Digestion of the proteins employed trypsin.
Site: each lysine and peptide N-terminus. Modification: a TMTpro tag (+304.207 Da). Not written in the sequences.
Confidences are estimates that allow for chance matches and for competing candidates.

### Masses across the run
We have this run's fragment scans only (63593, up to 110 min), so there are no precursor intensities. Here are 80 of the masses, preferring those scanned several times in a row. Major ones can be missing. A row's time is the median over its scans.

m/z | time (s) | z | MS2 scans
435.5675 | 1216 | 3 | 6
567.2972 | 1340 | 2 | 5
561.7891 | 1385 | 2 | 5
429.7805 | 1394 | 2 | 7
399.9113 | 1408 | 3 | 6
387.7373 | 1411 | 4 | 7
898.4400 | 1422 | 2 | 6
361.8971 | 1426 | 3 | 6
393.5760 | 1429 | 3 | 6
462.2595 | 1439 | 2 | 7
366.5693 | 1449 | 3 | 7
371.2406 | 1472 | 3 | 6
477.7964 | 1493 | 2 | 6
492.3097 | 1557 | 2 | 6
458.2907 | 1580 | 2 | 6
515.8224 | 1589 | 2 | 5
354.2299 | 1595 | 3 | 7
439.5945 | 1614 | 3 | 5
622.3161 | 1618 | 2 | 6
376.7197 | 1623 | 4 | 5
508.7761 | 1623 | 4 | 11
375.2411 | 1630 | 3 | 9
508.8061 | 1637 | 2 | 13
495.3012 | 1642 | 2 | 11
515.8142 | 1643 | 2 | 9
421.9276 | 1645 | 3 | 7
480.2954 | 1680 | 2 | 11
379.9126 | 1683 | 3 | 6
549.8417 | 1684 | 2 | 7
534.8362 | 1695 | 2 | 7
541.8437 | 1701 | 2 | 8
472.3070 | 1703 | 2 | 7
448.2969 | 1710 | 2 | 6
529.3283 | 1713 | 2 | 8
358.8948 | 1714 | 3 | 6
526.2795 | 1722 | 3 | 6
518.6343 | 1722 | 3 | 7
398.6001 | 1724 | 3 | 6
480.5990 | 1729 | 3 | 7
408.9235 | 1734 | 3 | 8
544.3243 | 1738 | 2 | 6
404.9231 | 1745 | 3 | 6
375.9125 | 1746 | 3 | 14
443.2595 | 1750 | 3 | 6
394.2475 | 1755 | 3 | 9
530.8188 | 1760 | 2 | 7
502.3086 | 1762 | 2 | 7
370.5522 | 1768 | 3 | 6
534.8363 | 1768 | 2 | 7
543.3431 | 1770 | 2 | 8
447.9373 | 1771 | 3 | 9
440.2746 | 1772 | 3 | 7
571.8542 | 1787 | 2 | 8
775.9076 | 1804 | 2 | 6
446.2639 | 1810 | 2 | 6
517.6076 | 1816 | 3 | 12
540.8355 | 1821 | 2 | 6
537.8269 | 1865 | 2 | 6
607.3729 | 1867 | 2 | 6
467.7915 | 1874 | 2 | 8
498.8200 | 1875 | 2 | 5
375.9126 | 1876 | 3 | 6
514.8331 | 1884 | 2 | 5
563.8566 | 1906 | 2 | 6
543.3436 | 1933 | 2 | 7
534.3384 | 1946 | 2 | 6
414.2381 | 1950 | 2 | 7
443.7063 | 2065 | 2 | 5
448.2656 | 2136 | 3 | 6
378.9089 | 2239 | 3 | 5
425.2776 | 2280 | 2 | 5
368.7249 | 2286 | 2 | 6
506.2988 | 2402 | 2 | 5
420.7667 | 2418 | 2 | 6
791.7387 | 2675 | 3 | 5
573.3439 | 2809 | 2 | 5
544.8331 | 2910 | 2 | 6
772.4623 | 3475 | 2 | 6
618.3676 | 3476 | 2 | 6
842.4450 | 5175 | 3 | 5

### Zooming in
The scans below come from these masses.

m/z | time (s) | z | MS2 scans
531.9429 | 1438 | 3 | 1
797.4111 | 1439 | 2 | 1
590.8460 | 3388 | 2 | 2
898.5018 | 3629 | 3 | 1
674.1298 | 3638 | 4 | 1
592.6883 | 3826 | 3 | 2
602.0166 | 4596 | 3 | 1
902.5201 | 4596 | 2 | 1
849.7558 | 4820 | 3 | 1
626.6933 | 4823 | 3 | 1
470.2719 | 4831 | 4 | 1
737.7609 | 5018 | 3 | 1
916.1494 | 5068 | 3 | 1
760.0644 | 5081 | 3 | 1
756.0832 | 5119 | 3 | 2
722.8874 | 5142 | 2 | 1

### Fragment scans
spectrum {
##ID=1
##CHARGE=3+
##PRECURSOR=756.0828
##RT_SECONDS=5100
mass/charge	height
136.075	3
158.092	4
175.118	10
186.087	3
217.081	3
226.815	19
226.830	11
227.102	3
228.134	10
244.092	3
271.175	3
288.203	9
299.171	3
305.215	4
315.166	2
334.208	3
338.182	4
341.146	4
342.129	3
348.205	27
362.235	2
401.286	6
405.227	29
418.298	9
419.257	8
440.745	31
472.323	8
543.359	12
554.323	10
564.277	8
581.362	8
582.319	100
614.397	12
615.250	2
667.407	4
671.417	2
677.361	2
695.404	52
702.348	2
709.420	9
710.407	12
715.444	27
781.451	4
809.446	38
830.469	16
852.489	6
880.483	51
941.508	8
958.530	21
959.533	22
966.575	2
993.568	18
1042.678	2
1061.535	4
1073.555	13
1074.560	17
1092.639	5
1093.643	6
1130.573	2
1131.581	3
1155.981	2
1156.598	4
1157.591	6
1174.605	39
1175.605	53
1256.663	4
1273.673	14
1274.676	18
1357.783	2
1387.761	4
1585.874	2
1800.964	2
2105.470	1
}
Interpretation: GGYINALVTDQDTAAAILR
Assignment confidence: 0.99
Peak annotations:
| m/z | ion |
|---|---|
| 582.319 | b3 |
| 1175.605 | y11 iso1 |
| 695.404 | b4 |
| 880.483 | b6 |
| 1174.605 | y11 |
| 809.446 | b5 |
| 715.444 | y7 |
| 959.533 | y9 iso1 |
| 958.530 | y9 |
| 1274.676 | y12 iso1 |
| 993.568 | b7 |
| 1074.560 | y10 iso1 |
| 830.469 | y8 |
| 1273.673 | y12 |
| 1073.555 | y10 |
| 614.397 | y6 |
| 543.359 | y5 |
| 228.134 | internal IN |
| 175.118 | y1 |
| 554.323 | a3 |
| 288.203 | y2 |
| 472.323 | y4 |
| 419.257 | b2 |
| 941.508 | y9-NH3 |
| 1093.643 | b8 iso1 |
| 401.286 | y3 |
| 852.489 | a6 |
| 1092.639 | b8 |
| 158.092 | y1-NH3 |
| 305.215 | cleaved tag |
| 667.407 | a4 |
| 781.451 | a5 |
| 1156.598 | y11-H2O |
| 299.171 | internal INA |
| 244.092 | internal DQ |
| 136.075 | imm(Y) |
| 271.175 | y2-NH3 |
| 186.087 | internal NA |
| 217.081 | internal TD |
| 315.166 | internal TAAA |
| 362.235 | b1 |

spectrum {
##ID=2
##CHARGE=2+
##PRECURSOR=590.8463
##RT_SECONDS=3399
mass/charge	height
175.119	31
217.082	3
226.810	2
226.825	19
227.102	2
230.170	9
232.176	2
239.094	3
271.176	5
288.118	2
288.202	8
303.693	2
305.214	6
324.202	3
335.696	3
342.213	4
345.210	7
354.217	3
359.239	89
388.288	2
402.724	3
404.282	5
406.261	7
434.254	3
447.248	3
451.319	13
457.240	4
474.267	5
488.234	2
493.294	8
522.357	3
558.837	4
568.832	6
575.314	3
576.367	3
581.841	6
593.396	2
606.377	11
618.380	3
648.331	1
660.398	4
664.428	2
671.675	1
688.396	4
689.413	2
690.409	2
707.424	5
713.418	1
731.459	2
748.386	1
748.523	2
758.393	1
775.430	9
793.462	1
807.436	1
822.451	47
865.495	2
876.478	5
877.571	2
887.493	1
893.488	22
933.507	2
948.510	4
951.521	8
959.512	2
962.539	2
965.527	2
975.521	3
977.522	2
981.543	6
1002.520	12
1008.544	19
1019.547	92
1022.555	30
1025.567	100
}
Interpretation: TSLTDALR
Assignment confidence: 0.99
Peak annotations:
| m/z | ion |
|---|---|
| 359.239 | y3 |
| 822.451 | b5 |
| 175.119 | y1 |
| 893.488 | b6 |
| 606.377 | b3 |
| 775.430 | y7 |
| 493.294 | b2 |
| 288.202 | y2 |
| 406.261 | b1 |
| 581.841 | p-H2O(2+) |
| 305.214 | cleaved tag |
| 271.176 | y2-NH3 |
| 707.424 | b4 |
| 474.267 | y4 |
| 688.396 | y6 |
| 342.213 | y3-NH3 |
| 457.240 | y4-NH3 |
| 335.696 | y6-H2O(2+) |
| 575.314 | y5 |
| 689.413 | b4-H2O |
| 288.118 | internal TDA |
| 865.495 | a6 |

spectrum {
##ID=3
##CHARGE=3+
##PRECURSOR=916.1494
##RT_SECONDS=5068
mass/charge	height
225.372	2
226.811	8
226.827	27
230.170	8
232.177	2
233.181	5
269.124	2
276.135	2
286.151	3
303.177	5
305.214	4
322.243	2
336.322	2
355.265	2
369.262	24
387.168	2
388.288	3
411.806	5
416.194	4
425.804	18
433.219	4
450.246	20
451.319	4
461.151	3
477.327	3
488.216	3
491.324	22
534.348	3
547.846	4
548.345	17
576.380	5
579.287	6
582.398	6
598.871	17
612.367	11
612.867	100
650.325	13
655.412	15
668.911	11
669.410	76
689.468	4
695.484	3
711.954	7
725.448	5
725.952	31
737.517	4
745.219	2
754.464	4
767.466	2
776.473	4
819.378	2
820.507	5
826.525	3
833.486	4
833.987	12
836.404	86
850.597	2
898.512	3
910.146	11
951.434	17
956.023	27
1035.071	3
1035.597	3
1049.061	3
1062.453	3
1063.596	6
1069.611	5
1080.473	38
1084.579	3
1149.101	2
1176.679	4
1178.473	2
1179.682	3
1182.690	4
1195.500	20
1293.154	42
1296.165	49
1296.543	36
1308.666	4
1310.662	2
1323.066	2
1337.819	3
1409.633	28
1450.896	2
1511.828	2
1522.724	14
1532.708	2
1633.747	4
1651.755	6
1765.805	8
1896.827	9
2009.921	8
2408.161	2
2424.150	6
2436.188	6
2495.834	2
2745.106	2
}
Interpretation: KIMNELITDEDWAEFQR
Assignment confidence: 0.99
Peak annotations:
| m/z | ion |
|---|---|
| 612.867 | b5(2+) |
| 836.404 | y6 |
| 669.410 | b6(2+) |
| 1080.473 | y8 |
| 1296.543 | y10 |
| 725.952 | b7(2+) |
| 1409.633 | y11 |
| 956.023 | b11(2+) |
| 369.262 | b1(2+) |
| 491.324 | b3(2+) |
| 1195.500 | y9 |
| 450.246 | y3 |
| 425.804 | b2(2+) |
| 951.434 | y7 |
| 548.345 | b4(2+) |
| 1522.724 | y12 |
| 650.325 | y5 |
| 833.987 | b9(2+) |
| 910.146 | p-H2O(3+) |
| 1896.827 | y15 |
| 1765.805 | y14 |
| 2009.921 | y16 |
| 579.287 | y4 |
| 1651.755 | y13 |
| 303.177 | y2 |
| 776.473 | b8(2+) |
| 1633.747 | y13-H2O |
| 305.214 | cleaved tag |
| 433.219 | y3-NH3 |
| 737.517 | b1 |
| 1337.819 | b6 |
| 286.151 | y2-NH3 |
| 898.512 | b10(2+) |
| 461.151 | internal TDED |
| 1084.579 | b13(2+) |
| 1049.061 | b12(2+) |
| 488.216 | internal IMNE |
| 1450.896 | b7 |
| 767.466 | b8-H2O(2+) |
| 819.378 | y6-NH3 |
| 850.597 | b2 |
| 387.168 | internal WAE |
| 1149.101 | b14(2+) |
| 276.135 | internal FQ |
| 1178.473 | y9-NH3 |

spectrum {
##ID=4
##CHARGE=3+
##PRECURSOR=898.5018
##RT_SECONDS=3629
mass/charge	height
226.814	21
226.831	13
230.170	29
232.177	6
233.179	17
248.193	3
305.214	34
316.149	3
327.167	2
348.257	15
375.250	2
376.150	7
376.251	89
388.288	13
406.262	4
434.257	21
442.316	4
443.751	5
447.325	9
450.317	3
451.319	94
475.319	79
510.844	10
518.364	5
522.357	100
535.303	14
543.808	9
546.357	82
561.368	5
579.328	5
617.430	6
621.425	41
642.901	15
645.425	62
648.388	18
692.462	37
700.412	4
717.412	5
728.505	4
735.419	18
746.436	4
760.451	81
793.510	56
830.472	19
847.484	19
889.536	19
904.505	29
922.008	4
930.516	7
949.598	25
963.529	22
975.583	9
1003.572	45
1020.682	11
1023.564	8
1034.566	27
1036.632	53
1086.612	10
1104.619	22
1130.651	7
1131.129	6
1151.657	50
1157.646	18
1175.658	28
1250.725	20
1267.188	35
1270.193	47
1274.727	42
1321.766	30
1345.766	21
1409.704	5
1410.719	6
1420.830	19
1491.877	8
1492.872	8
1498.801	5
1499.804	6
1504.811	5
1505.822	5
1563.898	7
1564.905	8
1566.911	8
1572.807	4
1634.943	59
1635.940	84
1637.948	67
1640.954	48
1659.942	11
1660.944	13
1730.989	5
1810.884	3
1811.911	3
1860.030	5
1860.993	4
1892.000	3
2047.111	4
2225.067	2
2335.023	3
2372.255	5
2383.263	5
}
Interpretation: ETISVEAPYDYTHKK
Assignment confidence: 0.99
Peak annotations:
| m/z | ion |
|---|---|
| 451.319 | y1 |
| 305.214 | cleaved tag |
| 1034.566 | b7 |
| 963.529 | b6 |
| 434.257 | b1 |
| 830.472 | y8(2+) |
| 735.419 | b4 |
| 648.388 | b3 |
| 642.901 | y5(2+) |
| 535.303 | b2 |
| 1660.944 | y8 iso1 |
| 1659.942 | y8 |
| 1020.682 | y3 |
| 510.844 | y3(2+) |
| 1023.564 | y12(2+) |
| 930.516 | y10(2+) |
| 1410.719 | b10 iso1 |
| 717.412 | b4-H2O |
| 1409.704 | b10 |
| 561.368 | y4(2+) |
| 1730.989 | y9 |
| 1860.030 | y10 |
| 700.412 | y6(2+) |
| 442.316 | y2(2+) |
| 922.008 | y10-NH3(2+) |
| 406.262 | a1 |
| 1810.884 | b13 |

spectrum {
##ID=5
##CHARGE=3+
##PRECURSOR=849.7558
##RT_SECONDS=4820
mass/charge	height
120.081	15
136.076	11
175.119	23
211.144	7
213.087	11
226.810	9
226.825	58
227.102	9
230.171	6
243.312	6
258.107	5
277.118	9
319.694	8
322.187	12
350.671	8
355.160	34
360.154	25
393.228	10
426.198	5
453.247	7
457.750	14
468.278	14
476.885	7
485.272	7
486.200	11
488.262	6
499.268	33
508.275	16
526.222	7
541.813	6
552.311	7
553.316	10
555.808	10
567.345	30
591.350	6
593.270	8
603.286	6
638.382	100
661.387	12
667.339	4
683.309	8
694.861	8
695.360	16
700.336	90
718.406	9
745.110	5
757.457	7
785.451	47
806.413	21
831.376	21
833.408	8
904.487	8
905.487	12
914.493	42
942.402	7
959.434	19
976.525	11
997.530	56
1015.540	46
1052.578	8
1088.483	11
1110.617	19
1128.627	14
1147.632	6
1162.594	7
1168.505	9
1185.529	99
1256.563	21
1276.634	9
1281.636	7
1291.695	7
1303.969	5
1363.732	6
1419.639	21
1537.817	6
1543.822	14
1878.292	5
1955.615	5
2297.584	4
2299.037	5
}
Interpretation: YVAFETIYAPEQMPGQQDR
Assignment confidence: 0.99
Peak annotations:
| m/z | ion |
|---|---|
| 638.382 | b3 |
| 1185.529 | y10 |
| 700.336 | y6 |
| 997.530 | b6-H2O |
| 785.451 | b4 |
| 1015.540 | b6 |
| 914.493 | b5 |
| 355.160 | internal PEQ |
| 567.345 | b2 |
| 175.119 | y1 |
| 1256.563 | y11 |
| 831.376 | y7 |
| 1419.639 | y12 |
| 1110.617 | b7-H2O |
| 959.434 | y8 |
| 120.081 | imm(F) |
| 468.278 | b1 |
| 1128.627 | b7 |
| 136.076 | imm(Y) |
| 486.200 | internal PEQM |
| 1088.483 | y9 |
| 1168.505 | y10-NH3 |
| 227.102 | internal PE |
| 277.118 | internal FE |
| 593.270 | y10(2+) |
| 350.671 | y6(2+) |
| 683.309 | y6-NH3 |
| 1291.695 | b8 |
| 526.222 | internal PGQQD |
| 942.402 | y8-NH3 |
| 757.457 | a4 |
| 603.286 | y5 |
| 258.107 | internal EQ |
| 426.198 | internal APEQ |

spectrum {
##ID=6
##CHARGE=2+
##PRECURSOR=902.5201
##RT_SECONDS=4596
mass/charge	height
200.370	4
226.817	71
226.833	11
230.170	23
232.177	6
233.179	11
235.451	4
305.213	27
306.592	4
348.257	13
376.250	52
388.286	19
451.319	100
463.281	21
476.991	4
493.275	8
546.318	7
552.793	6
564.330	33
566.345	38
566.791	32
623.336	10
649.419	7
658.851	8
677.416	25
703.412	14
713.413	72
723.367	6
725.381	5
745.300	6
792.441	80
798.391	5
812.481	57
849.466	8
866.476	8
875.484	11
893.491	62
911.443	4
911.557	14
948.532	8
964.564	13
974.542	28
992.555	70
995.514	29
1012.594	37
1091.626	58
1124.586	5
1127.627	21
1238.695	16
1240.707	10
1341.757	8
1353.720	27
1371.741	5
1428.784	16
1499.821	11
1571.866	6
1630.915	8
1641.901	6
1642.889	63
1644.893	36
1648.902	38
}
Interpretation: ASTLDTVVFDK
Assignment confidence: 0.99
Peak annotations:
| m/z | ion |
|---|---|
| 451.319 | y1 |
| 792.441 | b5 |
| 713.413 | y3 |
| 992.555 | b7 |
| 893.491 | b6 |
| 1091.626 | b8 |
| 812.481 | y4 |
| 376.250 | b1 |
| 566.345 | y2 |
| 1012.594 | y6 |
| 564.330 | b3 |
| 974.542 | b7-H2O |
| 305.213 | cleaved tag |
| 1353.720 | b10 |
| 677.416 | b4 |
| 463.281 | b2 |
| 1127.627 | y7 |
| 1428.784 | y10 |
| 1238.695 | b9 |
| 911.557 | y5 |
| 348.257 | a1 |
| 964.564 | a7 |
| 875.484 | b6-H2O |
| 1240.707 | y8 |
| 1341.757 | y9 |
| 546.318 | b3-H2O |
| 649.419 | a4 |

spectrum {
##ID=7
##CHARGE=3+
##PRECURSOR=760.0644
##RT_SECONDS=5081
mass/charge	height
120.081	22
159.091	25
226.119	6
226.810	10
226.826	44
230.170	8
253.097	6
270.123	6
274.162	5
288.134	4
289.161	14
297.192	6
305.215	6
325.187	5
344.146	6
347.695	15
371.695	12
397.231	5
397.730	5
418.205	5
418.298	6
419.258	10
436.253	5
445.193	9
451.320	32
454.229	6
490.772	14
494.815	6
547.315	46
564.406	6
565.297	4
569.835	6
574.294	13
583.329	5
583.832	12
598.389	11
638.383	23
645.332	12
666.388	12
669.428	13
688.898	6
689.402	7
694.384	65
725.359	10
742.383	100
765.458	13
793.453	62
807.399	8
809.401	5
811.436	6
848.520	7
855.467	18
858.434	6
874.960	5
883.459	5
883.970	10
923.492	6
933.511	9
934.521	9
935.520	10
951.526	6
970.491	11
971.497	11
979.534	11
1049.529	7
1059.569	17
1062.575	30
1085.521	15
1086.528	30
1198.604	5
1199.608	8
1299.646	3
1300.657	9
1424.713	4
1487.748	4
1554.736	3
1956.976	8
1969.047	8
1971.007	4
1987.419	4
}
Interpretation: NQFVWTIDDIPAGVENR
Assignment confidence: 0.99
Peak annotations:
| m/z | ion |
|---|---|
| 742.383 | y7 |
| 694.384 | b3 |
| 793.453 | b4 |
| 547.315 | b2 |
| 1062.575 | b6-H2O |
| 159.091 | imm(W) |
| 120.081 | imm(F) |
| 855.467 | y8 |
| 1085.521 | y10 |
| 289.161 | y2 |
| 574.294 | y5 |
| 765.458 | a4 |
| 645.332 | y6 |
| 371.695 | y7(2+) |
| 666.388 | a3 |
| 971.497 | y9 iso1 |
| 979.534 | b5 |
| 970.491 | y9 |
| 725.359 | y7-NH3 |
| 419.258 | b1 |
| 445.193 | internal TIDD |
| 270.123 | internal WT-H2O |
| 226.119 | internal PAG |
| 305.215 | cleaved tag |
| 344.146 | internal IDD |
| 454.229 | internal PAGVE |
| 418.205 | y3 |
| 1198.604 | y11 |
| 325.187 | internal PAGV |
| 288.134 | internal WT |
| 1299.646 | y12 |

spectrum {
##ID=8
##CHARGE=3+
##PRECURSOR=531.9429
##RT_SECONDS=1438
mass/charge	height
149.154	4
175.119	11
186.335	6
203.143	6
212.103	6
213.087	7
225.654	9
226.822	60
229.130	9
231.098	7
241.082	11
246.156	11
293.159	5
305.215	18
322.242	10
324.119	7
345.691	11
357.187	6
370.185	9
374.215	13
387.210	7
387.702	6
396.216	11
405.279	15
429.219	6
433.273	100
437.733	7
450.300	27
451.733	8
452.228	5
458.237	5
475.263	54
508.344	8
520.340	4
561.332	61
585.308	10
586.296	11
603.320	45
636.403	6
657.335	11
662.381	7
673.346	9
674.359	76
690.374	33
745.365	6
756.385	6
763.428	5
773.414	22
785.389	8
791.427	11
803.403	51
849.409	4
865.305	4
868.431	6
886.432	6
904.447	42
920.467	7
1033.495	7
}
Interpretation: QQETEAQTQAR
Assignment confidence: 0.99
Peak annotations:
| m/z | ion |
|---|---|
| 433.273 | b1 |
| 674.359 | y6 |
| 561.332 | b2 |
| 475.263 | y4 |
| 803.403 | y7 |
| 603.320 | y5 |
| 904.447 | y8 |
| 690.374 | b3 |
| 773.414 | b4-H2O |
| 305.215 | cleaved tag |
| 405.279 | a1 |
| 374.215 | y3 |
| 246.156 | y2 |
| 586.296 | y5-NH3 |
| 791.427 | b4 |
| 657.335 | y6-NH3 |
| 175.119 | y1 |
| 585.308 | y5-H2O |
| 673.346 | b3-NH3 |
| 229.130 | y2-NH3 |
| 785.389 | y7-H2O |
| 920.467 | b5 |
| 213.087 | internal ET-H2O |
| 662.381 | a3 |
| 231.098 | internal ET |
| 1033.495 | y9 |
| 886.432 | y8-H2O |
| 357.187 | y3-NH3 |
| 293.159 | y5-H2O(2+) |
| 763.428 | a4 |
| 458.237 | y4-NH3 |

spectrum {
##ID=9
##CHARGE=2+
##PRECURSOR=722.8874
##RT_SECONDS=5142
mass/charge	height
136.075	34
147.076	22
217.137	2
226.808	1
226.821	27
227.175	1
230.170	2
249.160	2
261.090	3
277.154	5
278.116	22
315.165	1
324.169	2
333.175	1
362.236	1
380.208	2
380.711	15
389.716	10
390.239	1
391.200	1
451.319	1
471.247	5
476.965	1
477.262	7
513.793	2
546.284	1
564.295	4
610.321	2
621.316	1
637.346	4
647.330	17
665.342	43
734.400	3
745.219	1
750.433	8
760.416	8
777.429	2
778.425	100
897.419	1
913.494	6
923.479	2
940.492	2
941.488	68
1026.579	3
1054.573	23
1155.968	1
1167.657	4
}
Interpretation: GDSTIYLLMQ
Assignment confidence: 0.99
Peak annotations:
| m/z | ion |
|---|---|
| 778.425 | b5 |
| 941.488 | b6 |
| 665.342 | b4 |
| 136.075 | imm(Y) |
| 1054.573 | b7 |
| 278.116 | y2 |
| 147.076 | y1 |
| 647.330 | b4-H2O |
| 760.416 | b5-H2O |
| 750.433 | a5 |
| 477.262 | b2 |
| 913.494 | a6 |
| 277.154 | internal IY |
| 1167.657 | b8 |
| 564.295 | b3 |
| 637.346 | a4 |
| 1026.579 | a7 |
| 261.090 | y2-NH3 |
| 249.160 | internal IY-CO |
| 923.479 | b6-H2O |
| 227.175 | internal LL |
| 391.200 | y3 |
| 390.239 | internal IYL |
| 362.236 | b1 |
| 546.284 | b3-H2O |

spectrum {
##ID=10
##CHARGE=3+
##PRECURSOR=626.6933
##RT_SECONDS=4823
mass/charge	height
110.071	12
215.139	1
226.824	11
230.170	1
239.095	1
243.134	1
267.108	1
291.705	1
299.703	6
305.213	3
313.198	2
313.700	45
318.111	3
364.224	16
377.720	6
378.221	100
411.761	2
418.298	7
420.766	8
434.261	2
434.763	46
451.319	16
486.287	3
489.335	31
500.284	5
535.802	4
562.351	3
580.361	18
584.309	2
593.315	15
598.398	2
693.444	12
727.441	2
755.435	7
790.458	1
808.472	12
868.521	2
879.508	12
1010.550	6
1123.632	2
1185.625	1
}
Interpretation: IAHELMADLEK
Assignment confidence: 0.99
Peak annotations:
| m/z | ion |
|---|---|
| 378.221 | b4(2+) |
| 434.763 | b5(2+) |
| 313.700 | b3(2+) |
| 489.335 | b2 |
| 580.361 | y2 |
| 451.319 | y1 |
| 593.315 | b8(2+) |
| 110.071 | imm(H) |
| 808.472 | y4 |
| 879.508 | y5 |
| 693.444 | y3 |
| 755.435 | b4 |
| 418.298 | b1 |
| 1010.550 | y6 |
| 500.284 | b6(2+) |
| 535.802 | b7(2+) |
| 318.111 | internal MAD |
| 562.351 | y2-H2O |
| 305.213 | cleaved tag |
| 598.398 | a3 |
| 868.521 | b5 |
| 1123.632 | y7 |
| 727.441 | a4 |
| 584.309 | b8-H2O(2+) |
| 215.139 | internal EL-CO |
| 790.458 | y4-H2O |
| 1185.625 | b8 |
| 267.108 | internal HE |
| 243.134 | internal EL |

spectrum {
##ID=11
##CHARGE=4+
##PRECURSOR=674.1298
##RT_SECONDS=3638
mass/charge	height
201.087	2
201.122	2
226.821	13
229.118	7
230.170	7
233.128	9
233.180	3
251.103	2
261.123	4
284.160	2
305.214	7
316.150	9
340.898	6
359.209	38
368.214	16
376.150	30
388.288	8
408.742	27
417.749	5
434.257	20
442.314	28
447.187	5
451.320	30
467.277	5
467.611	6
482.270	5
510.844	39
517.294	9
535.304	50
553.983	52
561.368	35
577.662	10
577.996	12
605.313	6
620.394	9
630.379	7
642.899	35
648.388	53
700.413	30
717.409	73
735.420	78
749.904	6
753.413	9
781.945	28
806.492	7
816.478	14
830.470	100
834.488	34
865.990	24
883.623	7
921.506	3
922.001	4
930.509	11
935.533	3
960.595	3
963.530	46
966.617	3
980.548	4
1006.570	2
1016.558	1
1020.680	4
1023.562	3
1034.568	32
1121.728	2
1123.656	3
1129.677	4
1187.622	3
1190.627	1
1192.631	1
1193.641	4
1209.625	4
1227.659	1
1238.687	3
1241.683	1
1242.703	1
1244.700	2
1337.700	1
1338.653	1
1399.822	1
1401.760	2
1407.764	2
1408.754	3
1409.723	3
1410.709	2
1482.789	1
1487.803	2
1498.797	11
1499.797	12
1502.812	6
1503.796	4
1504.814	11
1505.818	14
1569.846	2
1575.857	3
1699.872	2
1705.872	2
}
The same neutral mass as scan 4, at another charge and at about the same time. Recurring here: that scan's y3, y3(2+), y4(2+), y5(2+), y6(2+), y8(2+), y10(2+) and y12(2+).
Interpretation: ETISVEAPYDYTHKK
Assignment confidence: 0.99
Peak annotations:
| m/z | ion |
|---|---|
| 830.470 | y8(2+) |
| 735.420 | b4 |
| 717.409 | b4-H2O |
| 648.388 | b3 |
| 553.983 | y8(3+) |
| 535.304 | b2 |
| 963.530 | b6 |
| 510.844 | y3(2+) |
| 642.899 | y5(2+) |
| 561.368 | y4(2+) |
| 834.488 | b5 |
| 1034.568 | b7 |
| 700.413 | y6(2+) |
| 376.150 | internal PYD |
| 451.320 | y1 |
| 442.314 | y2(2+) |
| 781.945 | y7(2+) |
| 865.990 | y9(2+) |
| 434.257 | b1 |
| 816.478 | b5-H2O |
| 577.996 | y9(3+) iso1 |
| 930.509 | y10(2+) |
| 577.662 | y9(3+) |
| 233.128 | internal PY-CO |
| 517.294 | b2-H2O |
| 316.150 | internal SVE |
| 620.394 | a3 |
| 229.118 | internal VE |
| 883.623 | y2 |
| 305.214 | cleaved tag |
| 630.379 | b3-H2O |
| 806.492 | a5 |
| 340.898 | y3(3+) |
| 467.611 | y6(3+) iso1 |
| 467.277 | y6(3+) |
| 447.187 | internal APYD |
| 1020.680 | y3 |
| 922.001 | y10-NH3(2+) |
| 261.123 | internal PY |
| 921.506 | y10-H2O(2+) |
| 1023.562 | y12(2+) |
| 935.533 | a6 |
| 1409.723 | b10 |
| 201.087 | internal EA |
| 1121.728 | y4 |
| 1006.570 | a7 |
| 201.122 | internal IS |
| 1016.558 | b7-H2O |
| 1399.822 | y6 |

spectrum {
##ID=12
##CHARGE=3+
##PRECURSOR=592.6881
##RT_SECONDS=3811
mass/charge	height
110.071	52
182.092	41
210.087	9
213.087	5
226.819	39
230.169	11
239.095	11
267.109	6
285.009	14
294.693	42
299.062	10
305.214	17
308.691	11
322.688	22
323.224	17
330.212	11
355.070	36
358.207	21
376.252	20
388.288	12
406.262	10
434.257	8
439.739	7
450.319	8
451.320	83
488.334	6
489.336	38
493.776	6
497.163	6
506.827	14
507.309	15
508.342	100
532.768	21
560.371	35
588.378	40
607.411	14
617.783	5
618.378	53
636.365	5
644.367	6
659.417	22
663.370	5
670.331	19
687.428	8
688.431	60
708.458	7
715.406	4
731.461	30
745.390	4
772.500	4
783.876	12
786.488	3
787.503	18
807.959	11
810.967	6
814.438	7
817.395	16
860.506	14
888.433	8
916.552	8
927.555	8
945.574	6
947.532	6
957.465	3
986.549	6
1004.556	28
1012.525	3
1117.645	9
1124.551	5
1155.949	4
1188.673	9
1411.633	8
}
Interpretation: ELALQ(+0.98)SGLAHK
Assignment confidence: 0.99
Peak annotations:
| m/z | ion |
|---|---|
| 451.320 | y1 |
| 618.378 | b3 |
| 110.071 | imm(H) |
| 294.693 | y2(2+) |
| 588.378 | y2 |
| 731.461 | b4 |
| 1004.556 | b7 |
| 659.417 | y3 |
| 305.214 | cleaved tag |
| 860.506 | b5 |
| 330.212 | y3(2+) |
| 406.262 | a1 |
| 1188.673 | b9 |
| 1117.645 | b8 |
| 916.552 | y6 |
| 434.257 | b1 |
| 986.549 | b7-H2O |
| 947.532 | b6 |
| 663.370 | b10(2+) |
| 772.500 | y4 |

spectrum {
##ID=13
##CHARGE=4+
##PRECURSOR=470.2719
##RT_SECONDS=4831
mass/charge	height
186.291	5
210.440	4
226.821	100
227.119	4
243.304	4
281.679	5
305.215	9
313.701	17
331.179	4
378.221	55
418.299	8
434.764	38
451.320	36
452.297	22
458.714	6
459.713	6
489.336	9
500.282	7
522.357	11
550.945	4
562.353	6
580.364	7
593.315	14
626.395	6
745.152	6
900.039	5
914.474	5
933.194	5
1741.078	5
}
Same neutral mass as scan 10, at another charge and at about the same time. The peaks in common include scan 10's b2, b3(2+), b4(2+), b5(2+), b6(2+), b8(2+), y1 and y2.
Interpretation: IAHELMADLEK
Assignment confidence: 0.99
Peak annotations:
| m/z | ion |
|---|---|
| 378.221 | b4(2+) |
| 434.764 | b5(2+) |
| 451.320 | y1 |
| 313.701 | b3(2+) |
| 593.315 | b8(2+) |
| 489.336 | b2 |
| 305.215 | cleaved tag |
| 418.299 | b1 |
| 580.364 | y2 |
| 500.282 | b6(2+) |
| 562.353 | y2-H2O |
| 626.395 | b3 |
| 281.679 | y2-H2O(2+) |

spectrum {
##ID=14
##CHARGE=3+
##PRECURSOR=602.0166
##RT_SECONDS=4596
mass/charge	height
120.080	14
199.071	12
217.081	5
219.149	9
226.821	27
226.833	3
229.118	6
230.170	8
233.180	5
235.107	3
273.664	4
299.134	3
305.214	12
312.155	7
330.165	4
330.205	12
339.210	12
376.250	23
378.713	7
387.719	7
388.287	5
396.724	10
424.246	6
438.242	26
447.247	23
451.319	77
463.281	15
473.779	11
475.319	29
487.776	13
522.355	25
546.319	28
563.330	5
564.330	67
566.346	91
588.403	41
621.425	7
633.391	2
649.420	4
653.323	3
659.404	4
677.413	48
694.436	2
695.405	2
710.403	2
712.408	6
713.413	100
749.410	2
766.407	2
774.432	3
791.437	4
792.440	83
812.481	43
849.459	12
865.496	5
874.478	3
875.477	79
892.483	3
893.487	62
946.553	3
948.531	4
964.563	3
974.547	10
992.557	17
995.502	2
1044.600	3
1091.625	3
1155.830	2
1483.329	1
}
Same neutral mass as scan 6, at another charge and at about the same time. Recurring here: that scan's b5, b6, b7, b8, y1, y2, y3 and y4.
Interpretation: ASTLDTVVFDK
Assignment confidence: 0.99
Peak annotations:
| m/z | ion |
|---|---|
| 713.413 | y3 |
| 566.346 | y2 |
| 792.440 | b5 |
| 875.477 | b6-H2O |
| 451.319 | y1 |
| 564.330 | b3 |
| 893.487 | b6 |
| 677.413 | b4 |
| 812.481 | y4 |
| 546.319 | b3-H2O |
| 376.250 | b1 |
| 992.557 | b7 |
| 463.281 | b2 |
| 120.080 | imm(F) |
| 305.214 | cleaved tag |
| 199.071 | internal DT-H2O |
| 974.547 | b7-H2O |
| 312.155 | internal TLD-H2O |
| 229.118 | internal LD |
| 865.496 | a6 |
| 217.081 | internal DT |
| 659.404 | b4-H2O |
| 649.420 | a4 |
| 330.165 | internal TLD |
| 964.563 | a7 |
| 1091.625 | b8 |
| 774.432 | b5-H2O |
| 695.405 | y3-H2O |

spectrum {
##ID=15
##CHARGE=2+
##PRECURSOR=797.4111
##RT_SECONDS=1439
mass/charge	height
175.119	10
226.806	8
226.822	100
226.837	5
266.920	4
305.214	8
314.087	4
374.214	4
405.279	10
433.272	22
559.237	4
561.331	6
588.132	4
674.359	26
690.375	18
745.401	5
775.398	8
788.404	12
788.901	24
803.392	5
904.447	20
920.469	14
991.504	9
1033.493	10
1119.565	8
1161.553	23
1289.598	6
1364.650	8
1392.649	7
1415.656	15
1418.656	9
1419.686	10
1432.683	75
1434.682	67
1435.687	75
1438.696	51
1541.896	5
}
Same neutral mass as scan 8, at another charge and at about the same time. The peaks in common include scan 8's b3, b5, y1, y3, y6, y7, y8 and y9.
Interpretation: QQETEAQTQAR
Assignment confidence: 0.99
Peak annotations:
| m/z | ion |
|---|---|
| 674.359 | y6 |
| 788.901 | p-NH3(2+) |
| 1161.553 | y10 |
| 433.272 | b1 |
| 904.447 | y8 |
| 690.375 | b3 |
| 920.469 | b5 |
| 788.404 | p-H2O(2+) |
| 405.279 | a1 |
| 175.119 | y1 |
| 1033.493 | y9 |
| 1419.686 | b10 |
| 991.504 | b6 |
| 305.214 | cleaved tag |
| 1119.565 | b7 |
| 561.331 | b2 |
| 803.392 | y7 |
| 374.214 | y3 |

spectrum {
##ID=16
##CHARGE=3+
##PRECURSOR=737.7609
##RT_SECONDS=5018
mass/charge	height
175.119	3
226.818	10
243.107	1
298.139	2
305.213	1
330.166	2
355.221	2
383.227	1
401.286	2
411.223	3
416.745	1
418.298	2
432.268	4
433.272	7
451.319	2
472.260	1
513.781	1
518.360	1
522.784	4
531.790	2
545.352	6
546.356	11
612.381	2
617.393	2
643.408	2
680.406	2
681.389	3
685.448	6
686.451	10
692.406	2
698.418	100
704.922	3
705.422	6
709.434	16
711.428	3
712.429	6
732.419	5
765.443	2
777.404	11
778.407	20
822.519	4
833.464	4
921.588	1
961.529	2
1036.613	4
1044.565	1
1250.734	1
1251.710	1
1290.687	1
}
Interpretation: LQADTQTLDVLPPQVLR
Assignment confidence: 0.99
Peak annotations:
| m/z | ion |
|---|---|
| 709.434 | y6 |
| 546.356 | b2 |
| 732.419 | b4 |
| 1036.613 | y9 |
| 833.464 | b5 |
| 822.519 | y7 |
| 681.389 | y12-NH3(2+) |
| 175.119 | y1 |
| 961.529 | b6 |
| 692.406 | y6-NH3 |
| 617.393 | b3 |
| 418.298 | b1 |
| 612.381 | y5 |
| 330.166 | internal TLD |
| 355.221 | y6(2+) |
| 921.588 | y8 |
| 1044.565 | b7-H2O |
| 518.360 | a2 |
| 1250.734 | y11 |
| 1290.687 | b9 |
| 305.213 | cleaved tag |

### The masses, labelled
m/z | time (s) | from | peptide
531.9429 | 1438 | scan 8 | QQETEAQTQAR
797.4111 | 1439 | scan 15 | QQETEAQTQAR
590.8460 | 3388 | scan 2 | TSLTDALR
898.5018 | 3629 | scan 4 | ETISVEAPYDYTHKK
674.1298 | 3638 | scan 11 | ETISVEAPYDYTHKK
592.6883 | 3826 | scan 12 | ELALQ(+0.98)SGLAHK
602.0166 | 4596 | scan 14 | ASTLDTVVFDK
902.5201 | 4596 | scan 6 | ASTLDTVVFDK
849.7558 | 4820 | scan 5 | YVAFETIYAPEQMPGQQDR
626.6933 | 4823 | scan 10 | IAHELMADLEK
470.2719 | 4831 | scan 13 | IAHELMADLEK
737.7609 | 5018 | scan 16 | LQADTQTLDVLPPQVLR
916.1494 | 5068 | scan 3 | KIMNELITDEDWAEFQR
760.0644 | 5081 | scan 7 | NQFVWTIDDIPAGVENR
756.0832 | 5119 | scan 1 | GGYINALVTDQDTAAAILR
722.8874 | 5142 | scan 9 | GDSTIYLLMQ